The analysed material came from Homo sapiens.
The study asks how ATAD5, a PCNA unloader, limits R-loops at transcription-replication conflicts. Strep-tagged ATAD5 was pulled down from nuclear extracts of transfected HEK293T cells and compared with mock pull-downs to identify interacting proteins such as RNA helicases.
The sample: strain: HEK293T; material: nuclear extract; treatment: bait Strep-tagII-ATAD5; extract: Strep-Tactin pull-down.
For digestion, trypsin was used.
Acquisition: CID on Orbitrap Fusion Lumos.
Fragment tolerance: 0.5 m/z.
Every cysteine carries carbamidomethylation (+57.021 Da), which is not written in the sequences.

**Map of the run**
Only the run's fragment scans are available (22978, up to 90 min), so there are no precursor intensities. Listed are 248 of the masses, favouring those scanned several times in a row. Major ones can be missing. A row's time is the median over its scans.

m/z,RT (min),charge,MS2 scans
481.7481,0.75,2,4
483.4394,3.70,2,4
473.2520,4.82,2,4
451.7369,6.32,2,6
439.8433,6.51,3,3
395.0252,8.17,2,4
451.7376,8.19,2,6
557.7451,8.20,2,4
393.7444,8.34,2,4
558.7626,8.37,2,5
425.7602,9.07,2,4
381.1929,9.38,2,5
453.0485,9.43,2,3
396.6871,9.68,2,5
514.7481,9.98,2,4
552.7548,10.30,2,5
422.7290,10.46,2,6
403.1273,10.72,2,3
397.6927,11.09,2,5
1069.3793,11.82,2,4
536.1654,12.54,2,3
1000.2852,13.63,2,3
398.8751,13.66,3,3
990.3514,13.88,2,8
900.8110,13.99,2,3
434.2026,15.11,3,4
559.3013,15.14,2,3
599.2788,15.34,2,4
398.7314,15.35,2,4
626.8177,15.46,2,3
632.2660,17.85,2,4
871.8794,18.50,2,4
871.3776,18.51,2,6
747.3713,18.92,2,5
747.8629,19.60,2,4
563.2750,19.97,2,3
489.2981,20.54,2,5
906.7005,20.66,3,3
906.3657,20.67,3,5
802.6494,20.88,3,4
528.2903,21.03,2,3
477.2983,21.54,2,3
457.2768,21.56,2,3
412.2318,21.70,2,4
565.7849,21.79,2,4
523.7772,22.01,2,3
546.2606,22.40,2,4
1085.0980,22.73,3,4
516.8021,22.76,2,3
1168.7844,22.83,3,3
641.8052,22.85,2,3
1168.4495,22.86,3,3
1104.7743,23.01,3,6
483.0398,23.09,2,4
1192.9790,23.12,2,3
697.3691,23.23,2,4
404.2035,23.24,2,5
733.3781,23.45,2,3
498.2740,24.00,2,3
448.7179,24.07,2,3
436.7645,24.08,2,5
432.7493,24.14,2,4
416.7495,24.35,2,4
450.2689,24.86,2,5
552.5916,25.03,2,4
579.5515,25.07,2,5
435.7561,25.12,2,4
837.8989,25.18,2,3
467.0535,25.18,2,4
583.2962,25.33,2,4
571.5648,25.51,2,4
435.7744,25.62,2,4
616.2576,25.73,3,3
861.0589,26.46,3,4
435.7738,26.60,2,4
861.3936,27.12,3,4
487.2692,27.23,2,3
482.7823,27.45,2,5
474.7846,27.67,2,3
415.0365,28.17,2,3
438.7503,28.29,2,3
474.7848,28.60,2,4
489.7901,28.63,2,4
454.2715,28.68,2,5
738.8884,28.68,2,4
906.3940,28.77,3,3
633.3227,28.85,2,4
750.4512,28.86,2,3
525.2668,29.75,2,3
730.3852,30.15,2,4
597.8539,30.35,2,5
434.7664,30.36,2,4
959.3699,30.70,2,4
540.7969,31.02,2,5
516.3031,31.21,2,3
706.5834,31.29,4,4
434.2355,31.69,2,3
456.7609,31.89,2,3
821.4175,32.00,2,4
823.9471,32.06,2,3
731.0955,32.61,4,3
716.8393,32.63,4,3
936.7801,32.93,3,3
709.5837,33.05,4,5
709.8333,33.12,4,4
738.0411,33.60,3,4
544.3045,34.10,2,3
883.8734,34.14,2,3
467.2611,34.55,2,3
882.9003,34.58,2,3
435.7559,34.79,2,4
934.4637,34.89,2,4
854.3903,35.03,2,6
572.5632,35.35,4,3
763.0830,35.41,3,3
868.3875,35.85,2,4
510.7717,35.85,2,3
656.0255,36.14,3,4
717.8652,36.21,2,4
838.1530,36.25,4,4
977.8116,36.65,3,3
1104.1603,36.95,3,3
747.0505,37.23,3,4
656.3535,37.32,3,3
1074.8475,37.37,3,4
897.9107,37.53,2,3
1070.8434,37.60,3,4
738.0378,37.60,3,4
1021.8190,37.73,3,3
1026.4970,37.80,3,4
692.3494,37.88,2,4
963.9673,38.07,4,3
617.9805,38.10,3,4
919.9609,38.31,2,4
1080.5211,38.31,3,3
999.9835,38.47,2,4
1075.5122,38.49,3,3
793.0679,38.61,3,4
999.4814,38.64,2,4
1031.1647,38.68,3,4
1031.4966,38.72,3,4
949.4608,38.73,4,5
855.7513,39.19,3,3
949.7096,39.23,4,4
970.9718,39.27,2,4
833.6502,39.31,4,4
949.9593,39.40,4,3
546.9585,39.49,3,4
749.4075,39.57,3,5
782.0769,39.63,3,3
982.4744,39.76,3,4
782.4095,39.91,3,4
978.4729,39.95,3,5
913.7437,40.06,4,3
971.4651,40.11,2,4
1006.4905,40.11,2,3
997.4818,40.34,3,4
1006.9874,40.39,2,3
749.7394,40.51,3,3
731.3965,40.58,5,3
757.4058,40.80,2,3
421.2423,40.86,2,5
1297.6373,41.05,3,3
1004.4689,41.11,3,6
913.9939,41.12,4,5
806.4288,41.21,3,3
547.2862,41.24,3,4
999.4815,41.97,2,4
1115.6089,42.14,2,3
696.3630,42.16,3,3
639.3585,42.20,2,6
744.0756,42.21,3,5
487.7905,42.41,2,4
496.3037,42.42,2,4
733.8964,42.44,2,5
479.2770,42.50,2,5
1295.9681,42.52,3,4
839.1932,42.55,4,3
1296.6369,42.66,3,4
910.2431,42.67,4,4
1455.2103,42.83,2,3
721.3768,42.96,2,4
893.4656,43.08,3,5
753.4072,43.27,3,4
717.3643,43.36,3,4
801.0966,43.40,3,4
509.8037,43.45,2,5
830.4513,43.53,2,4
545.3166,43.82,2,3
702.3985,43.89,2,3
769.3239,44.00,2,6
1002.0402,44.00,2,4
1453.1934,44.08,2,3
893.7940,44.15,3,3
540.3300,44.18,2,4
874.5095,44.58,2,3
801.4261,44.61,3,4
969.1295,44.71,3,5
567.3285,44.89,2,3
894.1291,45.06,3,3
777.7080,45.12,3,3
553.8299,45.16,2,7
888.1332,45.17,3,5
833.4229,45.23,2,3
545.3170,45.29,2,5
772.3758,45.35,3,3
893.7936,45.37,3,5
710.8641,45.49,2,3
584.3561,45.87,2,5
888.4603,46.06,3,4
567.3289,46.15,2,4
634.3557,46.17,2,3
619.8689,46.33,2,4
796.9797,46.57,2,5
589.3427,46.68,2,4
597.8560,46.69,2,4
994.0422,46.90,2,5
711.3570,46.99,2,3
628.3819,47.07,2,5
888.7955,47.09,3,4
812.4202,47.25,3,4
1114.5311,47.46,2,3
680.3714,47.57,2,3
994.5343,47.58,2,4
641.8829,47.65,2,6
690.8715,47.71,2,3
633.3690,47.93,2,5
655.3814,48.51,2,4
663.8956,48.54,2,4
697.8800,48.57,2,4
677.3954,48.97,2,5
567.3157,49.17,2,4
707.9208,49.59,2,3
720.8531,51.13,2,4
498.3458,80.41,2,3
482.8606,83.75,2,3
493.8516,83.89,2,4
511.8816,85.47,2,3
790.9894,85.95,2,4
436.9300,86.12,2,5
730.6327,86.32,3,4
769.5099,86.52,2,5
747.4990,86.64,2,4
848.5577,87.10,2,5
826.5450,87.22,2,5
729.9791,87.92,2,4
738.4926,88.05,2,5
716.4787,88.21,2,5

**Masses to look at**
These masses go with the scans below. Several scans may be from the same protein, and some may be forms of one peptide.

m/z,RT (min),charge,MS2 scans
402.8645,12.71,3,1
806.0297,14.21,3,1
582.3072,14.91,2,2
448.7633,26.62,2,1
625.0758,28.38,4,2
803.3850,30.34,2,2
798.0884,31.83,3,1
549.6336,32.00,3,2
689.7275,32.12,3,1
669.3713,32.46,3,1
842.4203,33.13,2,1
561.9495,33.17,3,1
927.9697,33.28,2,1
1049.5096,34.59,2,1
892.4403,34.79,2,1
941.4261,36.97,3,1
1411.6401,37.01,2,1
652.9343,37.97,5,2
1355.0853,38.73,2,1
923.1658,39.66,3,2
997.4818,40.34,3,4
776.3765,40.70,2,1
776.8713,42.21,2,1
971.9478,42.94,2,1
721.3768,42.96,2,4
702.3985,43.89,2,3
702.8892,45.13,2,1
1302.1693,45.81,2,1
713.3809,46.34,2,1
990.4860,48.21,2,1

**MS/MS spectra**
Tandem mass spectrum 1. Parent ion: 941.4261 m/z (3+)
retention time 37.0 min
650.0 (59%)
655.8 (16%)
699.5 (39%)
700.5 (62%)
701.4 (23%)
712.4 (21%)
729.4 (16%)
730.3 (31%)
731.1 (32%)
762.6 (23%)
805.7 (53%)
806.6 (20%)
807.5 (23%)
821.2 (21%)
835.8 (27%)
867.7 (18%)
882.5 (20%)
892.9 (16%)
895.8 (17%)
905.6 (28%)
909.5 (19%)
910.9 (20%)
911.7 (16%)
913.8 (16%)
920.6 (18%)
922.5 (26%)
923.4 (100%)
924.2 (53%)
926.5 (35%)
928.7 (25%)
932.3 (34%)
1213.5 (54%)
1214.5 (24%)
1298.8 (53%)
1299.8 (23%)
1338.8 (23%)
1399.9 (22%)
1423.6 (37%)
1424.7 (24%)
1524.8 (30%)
Peak assignments:
699.5,y6
928.7,y8
1298.8,y11
650.0,y11++
1399.9,y12
700.5,y12++
805.7,y14++
1213.5,b11
655.8,b12++
1423.6,b13
712.4,b13++
1524.8,b14
1338.8,b24++
1214.5,b11 isotope
1299.8,y11 isotope
1424.7,b13 isotope
Assignment: ASGDYDNDCTNPITPLCTQPDQVIK, probability 0.60
From: WD repeat-containing protein 48 (WDR48, Q8TAF3), if the peptide is right

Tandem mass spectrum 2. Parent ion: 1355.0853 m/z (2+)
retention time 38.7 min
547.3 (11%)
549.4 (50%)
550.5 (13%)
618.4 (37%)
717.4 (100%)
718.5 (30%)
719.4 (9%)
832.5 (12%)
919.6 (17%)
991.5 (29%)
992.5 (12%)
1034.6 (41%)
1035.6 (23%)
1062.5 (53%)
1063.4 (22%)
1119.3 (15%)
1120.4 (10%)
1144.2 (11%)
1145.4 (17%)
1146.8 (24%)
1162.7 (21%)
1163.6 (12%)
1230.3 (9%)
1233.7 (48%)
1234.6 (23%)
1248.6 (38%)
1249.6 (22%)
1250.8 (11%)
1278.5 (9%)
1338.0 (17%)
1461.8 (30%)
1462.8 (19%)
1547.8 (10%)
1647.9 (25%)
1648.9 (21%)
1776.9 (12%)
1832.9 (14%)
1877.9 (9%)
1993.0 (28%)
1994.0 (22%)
Peak assignments:
549.4,y5
832.5,y8
919.6,y9
1034.6,y10
1162.7,y11
1233.7,y12
1461.8,y14
1647.9,y16
1832.9,y19
1993.0,y20
1146.8,y23++
547.3,b4
618.4,b5
717.4,b6
991.5,b9
1062.5,b10
1248.6,b12
1547.8,b15
1877.9,b18
550.5,y5 isotope
718.5,b6 isotope
992.5,b9 isotope
1035.6,y10 isotope
1063.4,b10 isotope
1163.6,y11 isotope
1234.6,y12 isotope
1249.6,b12 isotope
1462.8,y14 isotope
1648.9,y16 isotope
1994.0,y20 isotope
Assignment: [Acetyl]-M[Oxidation]EVEAVCGGAGEVEAQDSDPAPAFSK, probability 0.99
From: Replication factor C subunit 2 (RFC2, P35250)

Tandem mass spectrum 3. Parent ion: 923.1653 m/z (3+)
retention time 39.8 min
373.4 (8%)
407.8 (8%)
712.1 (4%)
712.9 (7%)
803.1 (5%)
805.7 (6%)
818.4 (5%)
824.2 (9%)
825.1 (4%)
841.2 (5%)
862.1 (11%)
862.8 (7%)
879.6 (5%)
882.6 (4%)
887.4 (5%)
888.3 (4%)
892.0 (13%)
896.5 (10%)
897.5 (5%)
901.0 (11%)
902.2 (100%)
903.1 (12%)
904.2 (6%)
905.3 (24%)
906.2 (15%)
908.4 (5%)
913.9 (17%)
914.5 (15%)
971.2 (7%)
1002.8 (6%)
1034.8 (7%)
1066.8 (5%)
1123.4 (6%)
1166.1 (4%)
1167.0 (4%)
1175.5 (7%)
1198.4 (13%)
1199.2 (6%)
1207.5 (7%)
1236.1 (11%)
Peak assignments:
373.4,y3
407.8,y7++
1002.8,y18++
1066.8,y19++
1123.4,y20++
824.2,y23+++
862.1,y24+++
879.6,b9
1198.4,b23++ or y22-H2O++
Assignment: ALLGPALKDAM[Oxidation]LELNASNDRGIDVVR, probability 0.90
From: Replication factor C subunit 2 (RFC2, P35250)

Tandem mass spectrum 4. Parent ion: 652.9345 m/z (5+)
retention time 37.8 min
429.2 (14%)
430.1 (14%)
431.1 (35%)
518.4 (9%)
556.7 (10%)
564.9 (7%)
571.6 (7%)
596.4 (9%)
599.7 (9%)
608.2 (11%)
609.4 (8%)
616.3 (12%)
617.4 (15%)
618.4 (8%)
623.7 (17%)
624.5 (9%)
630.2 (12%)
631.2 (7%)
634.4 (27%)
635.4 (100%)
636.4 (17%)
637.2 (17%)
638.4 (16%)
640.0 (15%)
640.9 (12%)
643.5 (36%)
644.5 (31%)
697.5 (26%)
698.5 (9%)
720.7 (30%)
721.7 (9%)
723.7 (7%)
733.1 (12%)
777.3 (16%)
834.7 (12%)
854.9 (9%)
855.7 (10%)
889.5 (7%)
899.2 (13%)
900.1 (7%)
Peak assignments:
596.4,y11++
854.9,y16++
608.2,y17+++
834.7,b15++
899.2,b16++
697.5,y13++ or y6-NH3
Assignment: SDGKPCPPFKIVILDEADSM[Oxidation]TSAAQAALRR, probability 0.90
From: Replication factor C subunit 4 (RFC4, P35249)

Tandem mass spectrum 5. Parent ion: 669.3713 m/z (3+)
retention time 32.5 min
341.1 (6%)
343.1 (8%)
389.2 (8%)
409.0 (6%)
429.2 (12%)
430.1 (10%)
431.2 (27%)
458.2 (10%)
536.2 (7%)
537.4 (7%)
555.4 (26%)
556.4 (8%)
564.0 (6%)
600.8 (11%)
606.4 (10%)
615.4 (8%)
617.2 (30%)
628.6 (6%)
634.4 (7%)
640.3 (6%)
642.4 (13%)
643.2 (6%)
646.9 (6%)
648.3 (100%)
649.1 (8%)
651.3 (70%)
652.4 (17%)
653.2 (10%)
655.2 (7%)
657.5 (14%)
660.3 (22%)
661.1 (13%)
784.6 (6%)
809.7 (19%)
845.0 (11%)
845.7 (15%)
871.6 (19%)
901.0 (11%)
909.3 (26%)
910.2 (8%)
Peak assignments:
458.2,y4
555.4,y5
784.6,y7
871.6,y8
615.4,y12++
809.7,y15++
845.0,y16++
909.3,y17++
536.2,b4
343.1,y3-H2O
606.4,y17+++ or y12-H2O++
556.4,y5 isotope
Assignment: [Acetyl]-M[Oxidation]QAFLKGTSISTKPPLTK, probability 0.99
From: Replication factor C subunit 4 (RFC4, P35249)

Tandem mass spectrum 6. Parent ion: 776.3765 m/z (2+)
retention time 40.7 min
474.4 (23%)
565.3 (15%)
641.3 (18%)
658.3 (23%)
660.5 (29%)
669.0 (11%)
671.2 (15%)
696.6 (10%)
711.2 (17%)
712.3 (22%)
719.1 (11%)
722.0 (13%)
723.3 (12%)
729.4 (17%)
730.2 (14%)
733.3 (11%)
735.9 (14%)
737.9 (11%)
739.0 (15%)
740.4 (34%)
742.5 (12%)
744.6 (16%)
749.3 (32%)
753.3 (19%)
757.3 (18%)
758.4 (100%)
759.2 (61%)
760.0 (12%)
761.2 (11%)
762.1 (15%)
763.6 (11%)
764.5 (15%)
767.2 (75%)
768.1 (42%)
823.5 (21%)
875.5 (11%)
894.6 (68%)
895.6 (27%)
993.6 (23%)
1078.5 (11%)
Peak assignments:
474.4,y4
660.5,y5
823.5,y6
894.6,y7
993.6,y8
719.1,y12++
658.3,b6
729.4,b7
1078.5,b9
641.3,b6-NH3
712.3,b7-NH3
875.5,b8-NH3
767.2,parent-H2O++
895.6,y7 isotope
Assignment: DTNNNVAYWDVLK, probability 0.99
From: WD repeat-containing protein 48 (WDR48, Q8TAF3)

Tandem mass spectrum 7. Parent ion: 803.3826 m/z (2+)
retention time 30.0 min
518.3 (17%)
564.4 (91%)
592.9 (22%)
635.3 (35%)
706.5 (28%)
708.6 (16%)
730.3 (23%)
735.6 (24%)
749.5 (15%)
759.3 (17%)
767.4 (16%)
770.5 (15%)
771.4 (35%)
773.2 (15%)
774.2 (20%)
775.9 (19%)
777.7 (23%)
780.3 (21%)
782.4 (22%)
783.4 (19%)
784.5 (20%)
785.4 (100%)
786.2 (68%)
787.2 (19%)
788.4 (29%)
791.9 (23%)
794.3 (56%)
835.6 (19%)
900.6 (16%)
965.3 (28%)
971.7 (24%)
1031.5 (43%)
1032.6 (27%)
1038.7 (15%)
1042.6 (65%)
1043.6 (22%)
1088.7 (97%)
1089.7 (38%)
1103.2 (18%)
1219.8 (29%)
Peak assignments:
564.4,y4
635.3,y5
706.5,y6
835.6,y7
1031.5,y9
1088.7,y10
1219.8,y11
518.3,b5
771.4,b8
900.6,b9
971.7,b10
1042.6,b11
794.3,parent-H2O++
1032.6,y9 isotope
1043.6,b11 isotope
1089.7,y10 isotope
Assignment: ASEVMGPVEAAPEYR, probability 0.99
From: U4/U6 small nuclear ribonucleoprotein Prp31 (PRPF31, Q8WWY3)

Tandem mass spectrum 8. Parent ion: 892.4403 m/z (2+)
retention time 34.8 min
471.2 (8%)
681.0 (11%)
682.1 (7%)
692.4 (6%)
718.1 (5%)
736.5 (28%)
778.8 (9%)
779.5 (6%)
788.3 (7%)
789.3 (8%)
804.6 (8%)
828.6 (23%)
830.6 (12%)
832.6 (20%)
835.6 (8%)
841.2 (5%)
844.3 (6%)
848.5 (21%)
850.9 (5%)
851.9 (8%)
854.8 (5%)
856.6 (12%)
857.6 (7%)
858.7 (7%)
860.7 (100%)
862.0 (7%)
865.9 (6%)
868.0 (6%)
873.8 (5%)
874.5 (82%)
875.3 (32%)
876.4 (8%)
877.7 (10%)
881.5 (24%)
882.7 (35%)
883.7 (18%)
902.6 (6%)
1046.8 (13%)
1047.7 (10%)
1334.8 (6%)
Peak assignments:
804.6,y7
1334.8,y13
Assignment: [Acetyl]-M[Oxidation]M[Oxidation]LGTEGGEGFVVKVR, probability 0.90
From: Heterogeneous nuclear ribonucleoprotein H (HNRNPH1, P31943)

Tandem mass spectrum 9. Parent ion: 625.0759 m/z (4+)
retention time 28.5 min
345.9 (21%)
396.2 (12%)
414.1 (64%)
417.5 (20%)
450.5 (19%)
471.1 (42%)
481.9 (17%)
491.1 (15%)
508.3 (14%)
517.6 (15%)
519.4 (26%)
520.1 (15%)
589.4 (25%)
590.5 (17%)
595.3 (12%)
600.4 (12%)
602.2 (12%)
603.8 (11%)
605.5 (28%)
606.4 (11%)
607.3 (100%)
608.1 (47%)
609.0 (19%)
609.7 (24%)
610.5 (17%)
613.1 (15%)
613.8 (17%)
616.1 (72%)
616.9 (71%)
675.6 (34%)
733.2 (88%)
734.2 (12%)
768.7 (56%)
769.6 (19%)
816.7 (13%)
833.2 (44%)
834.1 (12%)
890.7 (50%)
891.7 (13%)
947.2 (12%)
Peak assignments:
675.6,y12++
733.2,y13++
768.7,y14++
833.2,y15++
890.7,y16++
947.2,y17++
605.5,b5
417.5,b7++
481.9,b8++
517.6,b9++
606.4,b5 isotope
Assignment: HKIIILDEADSM[Oxidation]TDGAQQALRR, probability 0.90
From: Replication factor C subunit 2 (RFC2, P35250)

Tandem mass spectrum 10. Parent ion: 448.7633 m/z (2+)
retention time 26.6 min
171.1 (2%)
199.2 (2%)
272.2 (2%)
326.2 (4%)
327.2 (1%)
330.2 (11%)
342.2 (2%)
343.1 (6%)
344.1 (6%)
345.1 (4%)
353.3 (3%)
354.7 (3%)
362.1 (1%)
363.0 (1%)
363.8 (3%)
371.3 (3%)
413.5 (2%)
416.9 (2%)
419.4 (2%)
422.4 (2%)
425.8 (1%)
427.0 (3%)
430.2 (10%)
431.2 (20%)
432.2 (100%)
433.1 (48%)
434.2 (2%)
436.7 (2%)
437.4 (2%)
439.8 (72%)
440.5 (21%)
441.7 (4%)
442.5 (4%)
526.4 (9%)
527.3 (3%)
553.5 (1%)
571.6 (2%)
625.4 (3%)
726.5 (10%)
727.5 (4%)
Peak assignments:
272.2,y2
371.3,y7++
326.2,b3
625.4,b6
439.8,parent-H2O++
Assignment: [Acetyl]-LIGTPTPR, probability 0.90
From: Isoform 2 of Proteasome subunit beta type-8 (PSMB8, P28062-2)

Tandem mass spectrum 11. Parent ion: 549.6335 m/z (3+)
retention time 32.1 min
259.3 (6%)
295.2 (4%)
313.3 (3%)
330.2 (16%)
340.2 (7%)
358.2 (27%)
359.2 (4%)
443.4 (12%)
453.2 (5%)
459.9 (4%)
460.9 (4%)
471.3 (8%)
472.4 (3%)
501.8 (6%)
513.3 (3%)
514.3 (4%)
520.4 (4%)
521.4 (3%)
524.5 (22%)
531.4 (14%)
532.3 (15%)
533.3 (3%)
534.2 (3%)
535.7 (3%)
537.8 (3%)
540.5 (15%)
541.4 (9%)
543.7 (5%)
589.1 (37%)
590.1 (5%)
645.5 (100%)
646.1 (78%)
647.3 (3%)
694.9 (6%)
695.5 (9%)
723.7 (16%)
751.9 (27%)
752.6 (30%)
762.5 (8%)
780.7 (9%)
Peak assignments:
762.5,y6
459.9,y7++
524.5,y8++
589.1,y9++
645.5,y10++
694.9,y11++
723.7,y12++
751.9,y13++
780.7,y14++
259.3,b4
358.2,b5
471.3,b6
443.4,b9++
340.2,b5-H2O
453.2,b6-H2O
330.2,a5
359.2,b5 isotope
472.4,b6 isotope
Assignment: SGGGVLEERPLTLYR, probability 0.99
From: ATPase family AAA domain-containing protein 5 (ATAD5, Q96QE3)

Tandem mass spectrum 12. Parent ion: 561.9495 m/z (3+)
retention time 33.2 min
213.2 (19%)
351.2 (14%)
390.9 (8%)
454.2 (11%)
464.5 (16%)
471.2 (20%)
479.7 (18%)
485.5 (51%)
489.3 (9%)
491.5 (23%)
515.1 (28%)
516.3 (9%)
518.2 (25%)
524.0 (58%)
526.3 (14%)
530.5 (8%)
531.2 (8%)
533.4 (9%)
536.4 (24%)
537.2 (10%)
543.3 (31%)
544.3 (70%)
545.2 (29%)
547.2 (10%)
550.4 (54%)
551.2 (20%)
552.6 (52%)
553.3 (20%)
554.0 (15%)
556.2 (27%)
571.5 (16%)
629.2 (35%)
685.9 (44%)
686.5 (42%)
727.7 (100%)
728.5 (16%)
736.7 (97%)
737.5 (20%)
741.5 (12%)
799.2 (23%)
Peak assignments:
390.9,y6++
464.5,y7++
515.1,y8++
571.5,y9++
629.2,y10++
685.9,y11++
736.7,y12++
491.5,y12+++
524.0,y13+++
213.2,b2
543.3,b5
526.3,b5-NH3
556.2,parent-H2O+++
Assignment: DPTNDLTFYVSQKR, probability 0.99
From: ATPase family AAA domain-containing protein 5 (ATAD5, Q96QE3)

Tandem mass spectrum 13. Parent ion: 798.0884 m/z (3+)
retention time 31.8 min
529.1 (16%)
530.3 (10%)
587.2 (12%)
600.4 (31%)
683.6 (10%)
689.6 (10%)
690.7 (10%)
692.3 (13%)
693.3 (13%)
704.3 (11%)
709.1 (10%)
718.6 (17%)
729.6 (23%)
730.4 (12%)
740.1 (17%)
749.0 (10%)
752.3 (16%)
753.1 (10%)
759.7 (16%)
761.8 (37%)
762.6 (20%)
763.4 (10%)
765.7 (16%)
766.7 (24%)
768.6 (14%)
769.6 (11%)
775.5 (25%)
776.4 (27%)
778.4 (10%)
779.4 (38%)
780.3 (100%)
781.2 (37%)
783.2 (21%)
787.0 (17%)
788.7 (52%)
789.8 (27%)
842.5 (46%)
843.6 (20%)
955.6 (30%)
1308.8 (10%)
Peak assignments:
600.4,y5
729.6,y6
842.5,y7
955.6,y8
690.7,b6
1308.8,b12
775.5,b14++
740.1,b20+++
766.7,b14-H2O++
730.4,y6 isotope
843.6,y7 isotope
Assignment: TTRFALACNASDKIIEPIQSR picked at isotope +1, probability 0.90
From: Replication factor C subunit 2 (RFC2, P35250)

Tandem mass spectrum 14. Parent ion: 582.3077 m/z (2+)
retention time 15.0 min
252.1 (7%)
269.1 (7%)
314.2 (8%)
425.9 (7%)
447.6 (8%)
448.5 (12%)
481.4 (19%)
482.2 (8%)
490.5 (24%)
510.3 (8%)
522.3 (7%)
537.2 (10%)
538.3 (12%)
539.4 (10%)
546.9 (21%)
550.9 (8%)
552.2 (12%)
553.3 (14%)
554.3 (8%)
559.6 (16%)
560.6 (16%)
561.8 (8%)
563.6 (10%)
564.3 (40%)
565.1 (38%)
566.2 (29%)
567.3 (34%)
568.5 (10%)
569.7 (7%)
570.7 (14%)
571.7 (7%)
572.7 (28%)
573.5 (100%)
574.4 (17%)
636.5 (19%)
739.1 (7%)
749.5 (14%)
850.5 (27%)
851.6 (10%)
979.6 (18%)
Peak assignments:
522.3,y4
636.5,y5
749.5,y6
850.5,y7
425.9,y7++
979.6,y8
490.5,y8++
546.9,y9++
314.2,b3
510.3,b5-H2O
573.5,parent-H2O++
851.6,y7 isotope
Assignment: ALETLNSCKK, probability 0.99
From: ATPase family AAA domain-containing protein 5 (ATAD5, Q96QE3)

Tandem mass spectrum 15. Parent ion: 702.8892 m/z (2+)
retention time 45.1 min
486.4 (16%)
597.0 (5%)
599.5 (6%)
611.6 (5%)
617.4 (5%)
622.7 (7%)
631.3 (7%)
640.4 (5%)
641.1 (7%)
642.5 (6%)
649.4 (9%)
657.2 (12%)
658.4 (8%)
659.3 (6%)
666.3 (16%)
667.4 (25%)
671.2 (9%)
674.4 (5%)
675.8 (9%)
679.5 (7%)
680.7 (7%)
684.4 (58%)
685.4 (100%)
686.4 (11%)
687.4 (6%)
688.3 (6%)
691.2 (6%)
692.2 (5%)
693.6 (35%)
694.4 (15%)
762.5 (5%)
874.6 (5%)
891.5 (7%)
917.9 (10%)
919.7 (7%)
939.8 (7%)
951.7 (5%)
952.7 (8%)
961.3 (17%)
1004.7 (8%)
Peak assignments:
486.4,y4
599.5,y5
762.5,y6
1004.7,y8
919.7,b8
874.6,y7-NH3
693.6,parent-H2O++
Assignment: Q[Deamidated]ASIIEYLPTLR, probability 0.65
From: ATPase family AAA domain-containing protein 5 (ATAD5, Q96QE3), if the peptide is right

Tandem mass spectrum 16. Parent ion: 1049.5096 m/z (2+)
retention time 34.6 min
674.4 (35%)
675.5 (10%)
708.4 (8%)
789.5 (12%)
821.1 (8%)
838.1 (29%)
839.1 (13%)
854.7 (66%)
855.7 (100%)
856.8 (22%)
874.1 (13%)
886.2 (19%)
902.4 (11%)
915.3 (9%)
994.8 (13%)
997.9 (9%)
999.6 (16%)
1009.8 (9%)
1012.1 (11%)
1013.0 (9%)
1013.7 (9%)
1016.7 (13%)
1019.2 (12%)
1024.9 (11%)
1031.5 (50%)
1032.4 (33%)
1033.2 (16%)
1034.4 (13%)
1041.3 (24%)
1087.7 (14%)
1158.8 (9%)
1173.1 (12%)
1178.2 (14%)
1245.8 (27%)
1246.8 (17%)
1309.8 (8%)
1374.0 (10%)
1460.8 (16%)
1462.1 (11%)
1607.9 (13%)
Peak assignments:
674.4,y5
789.5,y6
1016.7,y8
1087.7,y9
1158.8,y10
1245.8,y11
1460.8,y13
1607.9,y14
886.2,y15++
1309.8,b12
999.6,y8-NH3
708.4,b6-NH3
675.5,y5 isotope
1246.8,y11 isotope
Assignment: NNVYFSQSAANLDNAWKR, probability 0.99
From: ATPase family AAA domain-containing protein 5 (ATAD5, Q96QE3)

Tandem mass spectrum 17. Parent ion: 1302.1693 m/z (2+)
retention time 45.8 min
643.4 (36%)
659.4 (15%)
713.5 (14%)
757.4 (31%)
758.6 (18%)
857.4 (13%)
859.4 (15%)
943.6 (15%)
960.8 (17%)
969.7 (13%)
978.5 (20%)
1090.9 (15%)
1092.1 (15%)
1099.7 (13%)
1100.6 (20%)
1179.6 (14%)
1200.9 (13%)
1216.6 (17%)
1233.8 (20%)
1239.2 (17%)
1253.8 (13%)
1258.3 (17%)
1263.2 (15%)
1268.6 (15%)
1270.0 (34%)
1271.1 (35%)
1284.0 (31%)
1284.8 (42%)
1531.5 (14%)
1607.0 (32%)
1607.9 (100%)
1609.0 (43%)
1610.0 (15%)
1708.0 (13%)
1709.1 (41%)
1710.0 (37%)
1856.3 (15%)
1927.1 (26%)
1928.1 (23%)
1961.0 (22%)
Peak assignments:
643.4,y6
857.4,y8
1099.7,y10
1270.0,y12
1607.9,y15
1709.1,y16
1856.3,y17
1927.1,y18
1100.6,y21++
1961.0,b20
659.4,b8-H2O
978.5,b11-H2O
1609.0,y15 isotope
1710.0,y16 isotope
1928.1,y18 isotope
Assignment: SSGTASSVAFTPLQGLEIVN[Deamidated]PQAAEK, probability 0.65; or SSGTASSVAFTPLQ[Deamidated]GLEIVNPQAAEK, probability 0.20
Positional isomers that this scan does not fully resolve.
From: U4/U6 small nuclear ribonucleoprotein Prp31 (PRPF31, Q8WWY3)

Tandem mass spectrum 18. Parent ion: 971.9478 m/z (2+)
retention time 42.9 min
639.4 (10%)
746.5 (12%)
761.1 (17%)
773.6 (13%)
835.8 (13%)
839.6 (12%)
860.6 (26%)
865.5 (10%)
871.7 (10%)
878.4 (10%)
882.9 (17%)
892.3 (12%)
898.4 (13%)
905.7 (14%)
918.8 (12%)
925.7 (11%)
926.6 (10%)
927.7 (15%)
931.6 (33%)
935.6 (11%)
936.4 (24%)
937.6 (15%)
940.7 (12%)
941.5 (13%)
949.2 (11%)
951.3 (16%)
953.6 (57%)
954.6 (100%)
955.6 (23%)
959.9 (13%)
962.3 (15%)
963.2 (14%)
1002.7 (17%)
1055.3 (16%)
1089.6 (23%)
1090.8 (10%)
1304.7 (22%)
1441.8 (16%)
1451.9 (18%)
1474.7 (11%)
Peak assignments:
746.5,y6
860.6,y7
931.6,y8
1002.7,y9
1089.6,y10
1304.7,y12
1451.9,y13
639.4,b5
941.5,b8
1090.8,y10 isotope
Assignment: NN[Deamidated]VYFSQSAANLDNAWK, probability 0.45; or N[Deamidated]NVYFSQSAANLDNAWK, probability 0.45
Positional isomers that this scan does not fully resolve.
From: ATPase family AAA domain-containing protein 5 (ATAD5, Q96QE3)

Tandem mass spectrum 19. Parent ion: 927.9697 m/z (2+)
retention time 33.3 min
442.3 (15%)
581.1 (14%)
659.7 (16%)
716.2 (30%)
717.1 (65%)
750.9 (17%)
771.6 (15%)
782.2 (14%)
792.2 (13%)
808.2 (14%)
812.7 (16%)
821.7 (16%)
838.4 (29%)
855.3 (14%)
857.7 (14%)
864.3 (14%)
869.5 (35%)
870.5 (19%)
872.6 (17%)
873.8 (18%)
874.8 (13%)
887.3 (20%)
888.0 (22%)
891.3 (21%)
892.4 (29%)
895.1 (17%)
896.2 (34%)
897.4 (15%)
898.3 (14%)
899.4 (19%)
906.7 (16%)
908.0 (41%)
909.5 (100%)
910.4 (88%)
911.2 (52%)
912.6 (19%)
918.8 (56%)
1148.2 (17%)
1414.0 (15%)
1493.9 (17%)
Peak assignments:
771.6,y6
872.6,y7
1414.0,y12
442.3,b4
1493.9,b13
918.8,parent-H2O++
Assignment: LGRDPTN[Deamidated]DLTFYVSQK, probability 0.30; or LGRDPTNDLTFYVSQK picked at isotope +1, probability 0.15
Deamidation and a 13C precursor both add about 1 Da.
From: ATPase family AAA domain-containing protein 5 (ATAD5, Q96QE3), if the peptide is right

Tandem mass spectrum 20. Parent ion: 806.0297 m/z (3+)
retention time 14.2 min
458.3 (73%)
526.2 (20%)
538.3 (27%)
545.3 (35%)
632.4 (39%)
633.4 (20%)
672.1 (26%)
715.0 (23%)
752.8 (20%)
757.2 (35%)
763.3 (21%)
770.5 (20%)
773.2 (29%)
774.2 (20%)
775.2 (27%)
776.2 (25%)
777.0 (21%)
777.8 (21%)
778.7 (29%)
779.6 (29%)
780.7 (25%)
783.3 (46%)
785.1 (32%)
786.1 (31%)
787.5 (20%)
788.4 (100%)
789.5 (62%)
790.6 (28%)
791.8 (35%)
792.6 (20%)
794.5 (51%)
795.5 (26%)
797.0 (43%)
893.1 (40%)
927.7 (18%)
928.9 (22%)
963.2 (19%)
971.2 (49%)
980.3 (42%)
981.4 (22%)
Peak assignments: -
Assignment: unassigned

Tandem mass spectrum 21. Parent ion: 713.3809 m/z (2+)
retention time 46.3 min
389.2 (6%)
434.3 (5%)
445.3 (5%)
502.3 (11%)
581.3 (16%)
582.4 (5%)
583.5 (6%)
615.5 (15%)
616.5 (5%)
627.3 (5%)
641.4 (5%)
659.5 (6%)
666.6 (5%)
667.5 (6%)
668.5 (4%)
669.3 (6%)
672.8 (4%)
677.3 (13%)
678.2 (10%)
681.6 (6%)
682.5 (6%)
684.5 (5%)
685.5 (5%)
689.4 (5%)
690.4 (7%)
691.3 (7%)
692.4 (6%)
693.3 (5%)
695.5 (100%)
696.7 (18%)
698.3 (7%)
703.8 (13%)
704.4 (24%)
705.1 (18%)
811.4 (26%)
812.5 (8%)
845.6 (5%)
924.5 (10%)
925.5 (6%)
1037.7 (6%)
Peak assignments:
434.3,y3
581.3,y4
811.4,y6
924.5,y7
1037.7,y8
583.5,y9++
389.2,b3
502.3,b4
615.5,b5
845.6,b7
704.4,parent-H2O++
582.4,y4 isotope
616.5,b5 isotope
812.5,y6 isotope
925.5,y7 isotope
Assignment: FIQLLTEFQMR, probability 0.99
From: ATPase family AAA domain-containing protein 5 (ATAD5, Q96QE3)

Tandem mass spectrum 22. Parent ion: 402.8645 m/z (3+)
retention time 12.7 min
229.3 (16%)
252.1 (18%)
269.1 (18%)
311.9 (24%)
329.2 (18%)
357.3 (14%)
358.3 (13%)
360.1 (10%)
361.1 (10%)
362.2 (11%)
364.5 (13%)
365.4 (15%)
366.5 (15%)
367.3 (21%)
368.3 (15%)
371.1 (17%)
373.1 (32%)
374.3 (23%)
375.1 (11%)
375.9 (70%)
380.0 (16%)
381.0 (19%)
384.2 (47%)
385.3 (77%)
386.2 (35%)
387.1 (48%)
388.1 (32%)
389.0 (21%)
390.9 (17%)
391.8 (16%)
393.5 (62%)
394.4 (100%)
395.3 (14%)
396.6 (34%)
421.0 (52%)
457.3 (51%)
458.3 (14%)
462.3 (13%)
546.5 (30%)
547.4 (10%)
Peak assignments:
546.5,y5
375.9,y7++
229.3,b2
457.3,b4
458.3,b4 isotope
Assignment: LDIDFGAEGNR, probability 0.85
From: Prion-like protein doppel (PRND, Q9UKY0)

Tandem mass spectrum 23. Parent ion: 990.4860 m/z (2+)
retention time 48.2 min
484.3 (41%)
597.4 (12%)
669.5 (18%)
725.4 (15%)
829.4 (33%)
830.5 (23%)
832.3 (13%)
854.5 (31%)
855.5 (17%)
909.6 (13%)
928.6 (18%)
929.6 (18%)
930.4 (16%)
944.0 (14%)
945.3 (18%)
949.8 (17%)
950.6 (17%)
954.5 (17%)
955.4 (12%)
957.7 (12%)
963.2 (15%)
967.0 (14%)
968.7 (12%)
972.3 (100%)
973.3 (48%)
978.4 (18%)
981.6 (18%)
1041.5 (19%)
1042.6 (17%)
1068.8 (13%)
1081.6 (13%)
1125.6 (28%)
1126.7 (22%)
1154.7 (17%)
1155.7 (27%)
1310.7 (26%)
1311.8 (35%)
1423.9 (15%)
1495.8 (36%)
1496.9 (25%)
Peak assignments:
484.3,y4
854.5,y7
1495.8,y12
725.4,b6-NH3
981.6,parent-H2O++
855.5,y7 isotope
Assignment: LQDKQEHCSQLESHLK, probability 0.60
From: Early endosome antigen 1 (EEA1, Q15075), if the peptide is right

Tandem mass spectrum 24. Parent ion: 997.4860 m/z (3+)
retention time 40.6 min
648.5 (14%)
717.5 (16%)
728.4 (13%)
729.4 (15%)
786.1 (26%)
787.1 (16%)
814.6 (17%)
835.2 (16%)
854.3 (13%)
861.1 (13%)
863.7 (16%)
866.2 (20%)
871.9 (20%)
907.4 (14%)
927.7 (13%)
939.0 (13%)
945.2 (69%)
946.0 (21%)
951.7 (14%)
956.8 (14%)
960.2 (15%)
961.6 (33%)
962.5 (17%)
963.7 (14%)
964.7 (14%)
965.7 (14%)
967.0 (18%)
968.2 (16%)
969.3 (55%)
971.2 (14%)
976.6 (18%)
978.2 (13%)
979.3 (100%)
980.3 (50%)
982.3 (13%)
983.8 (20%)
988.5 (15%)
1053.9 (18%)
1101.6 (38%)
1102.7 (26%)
Peak assignments: -
Assignment: no reliable match

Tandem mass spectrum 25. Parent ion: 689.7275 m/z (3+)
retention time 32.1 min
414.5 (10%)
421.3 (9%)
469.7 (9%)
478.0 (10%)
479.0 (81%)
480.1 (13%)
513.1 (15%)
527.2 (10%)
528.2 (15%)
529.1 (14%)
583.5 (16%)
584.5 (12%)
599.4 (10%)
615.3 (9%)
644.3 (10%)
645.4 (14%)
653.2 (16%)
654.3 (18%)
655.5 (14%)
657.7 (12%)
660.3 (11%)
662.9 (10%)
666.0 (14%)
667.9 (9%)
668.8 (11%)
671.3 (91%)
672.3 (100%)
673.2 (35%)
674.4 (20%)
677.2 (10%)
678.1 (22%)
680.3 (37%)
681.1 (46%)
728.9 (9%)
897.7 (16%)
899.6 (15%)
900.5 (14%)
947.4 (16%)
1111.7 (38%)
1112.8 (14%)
Peak assignments:
671.3,y6
414.5,y7++
479.0,y8++
615.3,y11++
672.3,y12++
728.9,y13++
899.6,y16++
1111.7,b10
897.7,b16++
947.4,b17++
1112.8,b10 isotope
Assignment: LRVLELNASDERGIQVVR, probability 0.99
From: Replication factor C subunit 4 (RFC4, P35249)

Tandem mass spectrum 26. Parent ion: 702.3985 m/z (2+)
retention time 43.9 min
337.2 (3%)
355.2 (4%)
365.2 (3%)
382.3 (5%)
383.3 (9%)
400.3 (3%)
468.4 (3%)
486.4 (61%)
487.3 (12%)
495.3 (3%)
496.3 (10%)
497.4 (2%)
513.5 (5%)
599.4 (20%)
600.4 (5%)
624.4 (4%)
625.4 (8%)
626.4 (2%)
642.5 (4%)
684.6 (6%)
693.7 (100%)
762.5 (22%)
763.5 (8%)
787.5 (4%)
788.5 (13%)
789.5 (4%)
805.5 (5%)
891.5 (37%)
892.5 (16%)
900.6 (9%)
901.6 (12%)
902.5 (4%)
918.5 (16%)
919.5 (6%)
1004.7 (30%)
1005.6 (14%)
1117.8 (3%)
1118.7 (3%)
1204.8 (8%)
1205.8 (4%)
Peak assignments:
486.4,y4
599.4,y5
762.5,y6
891.5,y7
1004.7,y8
1117.8,y9
1204.8,y10
400.3,b4
513.5,b5
642.5,b6
805.5,b7
918.5,b8
468.4,y4-H2O
382.3,b4-H2O
383.3,b4-NH3
495.3,b5-H2O
496.3,b5-NH3
624.4,b6-H2O
625.4,b6-NH3
787.5,b7-H2O
788.5,b7-NH3
900.6,b8-H2O
901.6,b8-NH3
693.7,parent-H2O++
487.3,y4 isotope
497.4,b5-NH3 isotope
600.4,y5 isotope
626.4,b6-NH3 isotope
763.5,y6 isotope
789.5,b7-NH3 isotope
892.5,y7 isotope
902.5,b8-NH3 isotope
919.5,b8 isotope
1005.6,y8 isotope
1118.7,y9 isotope
1205.8,y10 isotope
Assignment: QASIIEYLPTLR, probability 0.99
From: ATPase family AAA domain-containing protein 5 (ATAD5, Q96QE3)

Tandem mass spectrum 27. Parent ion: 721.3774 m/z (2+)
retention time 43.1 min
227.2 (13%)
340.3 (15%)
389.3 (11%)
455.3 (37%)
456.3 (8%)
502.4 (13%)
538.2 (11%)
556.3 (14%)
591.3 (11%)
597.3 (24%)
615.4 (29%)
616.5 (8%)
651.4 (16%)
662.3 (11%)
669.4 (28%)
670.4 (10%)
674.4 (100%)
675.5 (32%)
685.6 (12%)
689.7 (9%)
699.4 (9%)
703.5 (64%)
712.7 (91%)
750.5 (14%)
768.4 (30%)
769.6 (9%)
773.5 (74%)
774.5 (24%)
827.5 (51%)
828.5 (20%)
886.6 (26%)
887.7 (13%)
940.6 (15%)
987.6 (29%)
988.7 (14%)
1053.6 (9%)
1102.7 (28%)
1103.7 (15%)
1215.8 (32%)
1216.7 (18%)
Compared with scan 21, the neutral mass is about 15.99 Da heavier. Recurring here: that scan's b3, b4 and b5. Moved by the same mass, divided by the ion's charge: scan 21's y4 to 597.3, y6 to 827.5, y7 to 940.6, y8 to 1053.6, y9++ to 591.3.
Peak assignments:
597.3,y4
827.5,y6
940.6,y7
1053.6,y8
591.3,y9++
389.3,b3
502.4,b4
615.4,b5
699.4,b6-NH3
1102.7,b9-H2O
712.7,parent-H2O++
616.5,b5 isotope
1103.7,b9-H2O isotope
Assignment: FIQLLTEFQM[Oxidation]R, probability 0.99
From: ATPase family AAA domain-containing protein 5 (ATAD5, Q96QE3)

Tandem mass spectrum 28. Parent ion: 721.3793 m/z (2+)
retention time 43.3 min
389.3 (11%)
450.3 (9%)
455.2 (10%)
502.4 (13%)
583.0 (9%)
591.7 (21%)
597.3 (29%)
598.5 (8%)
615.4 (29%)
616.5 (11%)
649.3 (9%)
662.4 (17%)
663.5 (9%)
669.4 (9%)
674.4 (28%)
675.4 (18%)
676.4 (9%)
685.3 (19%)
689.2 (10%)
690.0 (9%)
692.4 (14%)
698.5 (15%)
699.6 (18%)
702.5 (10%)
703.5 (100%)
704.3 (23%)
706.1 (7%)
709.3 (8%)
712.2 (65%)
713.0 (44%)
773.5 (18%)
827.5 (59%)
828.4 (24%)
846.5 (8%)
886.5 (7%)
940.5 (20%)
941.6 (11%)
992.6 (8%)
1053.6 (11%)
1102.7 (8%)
Same precursor as scan 27 and at about the same time. Recurring here: scan 27's b3, b4, b5, y4, y6, y7 and y8.
Peak assignments:
450.3,y3
597.3,y4
827.5,y6
940.5,y7
1053.6,y8
389.3,b3
502.4,b4
615.4,b5
992.6,b8
709.3,y5-NH3
698.5,b6-H2O
1102.7,b9-H2O
712.2,parent-H2O++
616.5,b5 isotope
828.4,y6 isotope
941.6,y7 isotope
Assignment: FIQLLTEFQM[Oxidation]R, probability 0.99
From: ATPase family AAA domain-containing protein 5 (ATAD5, Q96QE3)

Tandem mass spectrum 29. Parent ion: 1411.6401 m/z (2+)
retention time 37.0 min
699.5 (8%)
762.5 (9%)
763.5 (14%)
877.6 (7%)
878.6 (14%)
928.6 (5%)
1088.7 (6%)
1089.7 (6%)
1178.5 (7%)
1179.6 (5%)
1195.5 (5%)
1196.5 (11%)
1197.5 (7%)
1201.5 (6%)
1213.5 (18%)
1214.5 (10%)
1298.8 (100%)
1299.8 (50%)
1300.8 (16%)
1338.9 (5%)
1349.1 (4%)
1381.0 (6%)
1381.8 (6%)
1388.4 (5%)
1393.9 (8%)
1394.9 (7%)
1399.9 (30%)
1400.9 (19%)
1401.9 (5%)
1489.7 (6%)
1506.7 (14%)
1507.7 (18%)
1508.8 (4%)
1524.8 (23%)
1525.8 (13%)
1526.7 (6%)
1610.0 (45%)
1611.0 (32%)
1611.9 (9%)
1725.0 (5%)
Peak assignments:
699.5,y6
928.6,y8
1088.7,y9
1298.8,y11
1399.9,y12
1610.0,y14
1213.5,b11
1524.8,b14
1381.8,y12-H2O
1195.5,b11-H2O
1196.5,b11-NH3
1506.7,b14-H2O
1507.7,b14-NH3
1197.5,b11-NH3 isotope
1214.5,b11 isotope
1299.8,y11 isotope
1400.9,y12 isotope
1508.8,b14-NH3 isotope
1525.8,b14 isotope
1611.0,y14 isotope
Assignment: ASGDYDNDCTNPITPLCTQPDQVIK, probability 0.90
From: WD repeat-containing protein 48 (WDR48, Q8TAF3)

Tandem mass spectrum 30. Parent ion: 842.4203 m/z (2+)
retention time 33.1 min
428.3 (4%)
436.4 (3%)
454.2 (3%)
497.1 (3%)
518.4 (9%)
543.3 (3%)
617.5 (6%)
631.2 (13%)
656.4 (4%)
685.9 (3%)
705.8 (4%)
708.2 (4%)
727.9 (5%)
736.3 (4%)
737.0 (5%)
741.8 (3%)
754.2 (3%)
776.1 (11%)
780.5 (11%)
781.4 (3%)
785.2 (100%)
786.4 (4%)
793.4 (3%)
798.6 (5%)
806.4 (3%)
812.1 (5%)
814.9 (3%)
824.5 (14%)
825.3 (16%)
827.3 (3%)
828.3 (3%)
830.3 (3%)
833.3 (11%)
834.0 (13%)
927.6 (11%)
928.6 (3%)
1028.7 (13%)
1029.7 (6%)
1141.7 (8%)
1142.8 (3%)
Peak assignments:
518.4,y4
617.5,y5
780.5,y6
927.6,y7
1028.7,y8
1141.7,y9
785.2,y13++
428.3,b4
543.3,b5
656.4,b6
776.1,y13-H2O++
833.3,parent-H2O++
781.4,y6 isotope
928.6,y7 isotope
1029.7,y8 isotope
1142.8,y9 isotope
Assignment: DPTNDLTFYVSQKR, probability 0.99
From: ATPase family AAA domain-containing protein 5 (ATAD5, Q96QE3)

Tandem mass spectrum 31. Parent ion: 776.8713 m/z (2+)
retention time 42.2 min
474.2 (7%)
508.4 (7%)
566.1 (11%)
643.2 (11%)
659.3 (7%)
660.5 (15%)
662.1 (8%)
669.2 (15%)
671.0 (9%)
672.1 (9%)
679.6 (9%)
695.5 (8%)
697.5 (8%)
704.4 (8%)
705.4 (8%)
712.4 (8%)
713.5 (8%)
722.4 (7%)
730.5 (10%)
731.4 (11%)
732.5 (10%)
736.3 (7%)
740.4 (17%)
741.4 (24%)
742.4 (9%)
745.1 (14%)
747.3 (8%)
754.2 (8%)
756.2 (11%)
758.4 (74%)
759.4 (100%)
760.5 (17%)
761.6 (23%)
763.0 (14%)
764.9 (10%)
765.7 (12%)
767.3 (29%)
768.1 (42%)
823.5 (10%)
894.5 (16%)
Peak assignments:
474.2,y4
660.5,y5
823.5,y6
894.5,y7
659.3,b6
730.5,b7
712.4,b7-H2O
768.1,parent-H2O++
Assignment: DTNN[Deamidated]NVAYWDVLK, probability 0.25; or DTNNN[Deamidated]VAYWDVLK, probability 0.15; or DTN[Deamidated]NNVAYWDVLK, probability 0.15
Positional isomers that this scan does not fully resolve.
From: WD repeat-containing protein 48 (WDR48, Q8TAF3), if the peptide is right

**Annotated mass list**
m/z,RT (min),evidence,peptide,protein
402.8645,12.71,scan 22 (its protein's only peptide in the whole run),LDIDFGAEGNR,PRND (rests on one peptide)
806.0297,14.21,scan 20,not assigned,-
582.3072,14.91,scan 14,ALETLNSCKK,ATAD5
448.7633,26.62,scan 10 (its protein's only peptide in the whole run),[Acetyl]-LIGTPTPR,PSMB8 (rests on one peptide)
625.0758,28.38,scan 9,HKIIILDEADSM[Oxidation]TDGAQQALRR,RFC2
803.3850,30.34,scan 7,ASEVMGPVEAAPEYR,PRPF31
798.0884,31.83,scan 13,TTRFALACNASDKIIEPIQSR picked at isotope +1,RFC2
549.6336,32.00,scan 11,SGGGVLEERPLTLYR,ATAD5
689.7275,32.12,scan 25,LRVLELNASDERGIQVVR,RFC4
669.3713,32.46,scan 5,[Acetyl]-M[Oxidation]QAFLKGTSISTKPPLTK,RFC4
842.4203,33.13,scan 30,DPTNDLTFYVSQKR,ATAD5
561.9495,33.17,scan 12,DPTNDLTFYVSQKR,ATAD5
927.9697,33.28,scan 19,LGRDPTN[Deamidated]DLTFYVSQK (only a guess),"ATAD5, if the peptide is right"
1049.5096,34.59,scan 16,NNVYFSQSAANLDNAWKR,ATAD5
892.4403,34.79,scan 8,[Acetyl]-M[Oxidation]M[Oxidation]LGTEGGEGFVVKVR,HNRNPH1
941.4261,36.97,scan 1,ASGDYDNDCTNPITPLCTQPDQVIK (uncertain),"WDR48, if the peptide is right"
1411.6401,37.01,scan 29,ASGDYDNDCTNPITPLCTQPDQVIK,WDR48
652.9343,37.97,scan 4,SDGKPCPPFKIVILDEADSM[Oxidation]TSAAQAALRR,RFC4
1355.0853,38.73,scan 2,[Acetyl]-M[Oxidation]EVEAVCGGAGEVEAQDSDPAPAFSK,RFC2
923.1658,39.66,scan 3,ALLGPALKDAM[Oxidation]LELNASNDRGIDVVR,RFC2
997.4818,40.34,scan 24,not assigned,-
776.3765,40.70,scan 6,DTNNNVAYWDVLK,WDR48
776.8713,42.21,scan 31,DTNN[Deamidated]NVAYWDVLK (only a guess),"WDR48, if the peptide is right"
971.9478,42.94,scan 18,NN[Deamidated]VYFSQSAANLDNAWK (site uncertain),ATAD5
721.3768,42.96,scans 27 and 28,FIQLLTEFQM[Oxidation]R,ATAD5
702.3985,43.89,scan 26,QASIIEYLPTLR,ATAD5
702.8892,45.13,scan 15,Q[Deamidated]ASIIEYLPTLR (uncertain),"ATAD5, if the peptide is right"
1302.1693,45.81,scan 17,SSGTASSVAFTPLQGLEIVN[Deamidated]PQAAEK (site uncertain),PRPF31
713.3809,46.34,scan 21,FIQLLTEFQMR,ATAD5
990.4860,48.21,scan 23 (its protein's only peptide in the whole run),LQDKQEHCSQLESHLK (uncertain),"EEA1, if the peptide is right (rests on one peptide)"

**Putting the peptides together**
- Scans 2, 3, 9 and 13: 4 peptides of Replication factor C subunit 2 (RFC2, P35250). These scans cover residues 1-26, 92-117, 135-156 and 164-184 of its 354 residues.
- Scans 4, 5 and 25: 3 peptides of Replication factor C subunit 4 (RFC4, P35249). These scans cover residues 1-18, 103-120 and 136-165 of its 363 residues.
- Scans 6 and 29: 2 peptides of WD repeat-containing protein 48 (WDR48, Q8TAF3). These scans cover residues 334-358 and 379-391 of its 677 residues. Scans 1 and 31 may belong here too.
- Scans 7 and 17: 2 peptides of U4/U6 small nuclear ribonucleoprotein Prp31 (PRPF31, Q8WWY3). These scans cover residues 77-91 and 445-470 of its 499 residues.
- Scans 11, 12, 14, 16, 18, 21, 26, 27, 28 and 30: 7 peptides of ATPase family AAA domain-containing protein 5 (ATAD5, Q96QE3). These scans cover residues 1406-1420, 1492-1502, 1727-1736, 1740-1771 and 1791-1802 of its 1844 residues. Scans 15 and 19 may belong here too.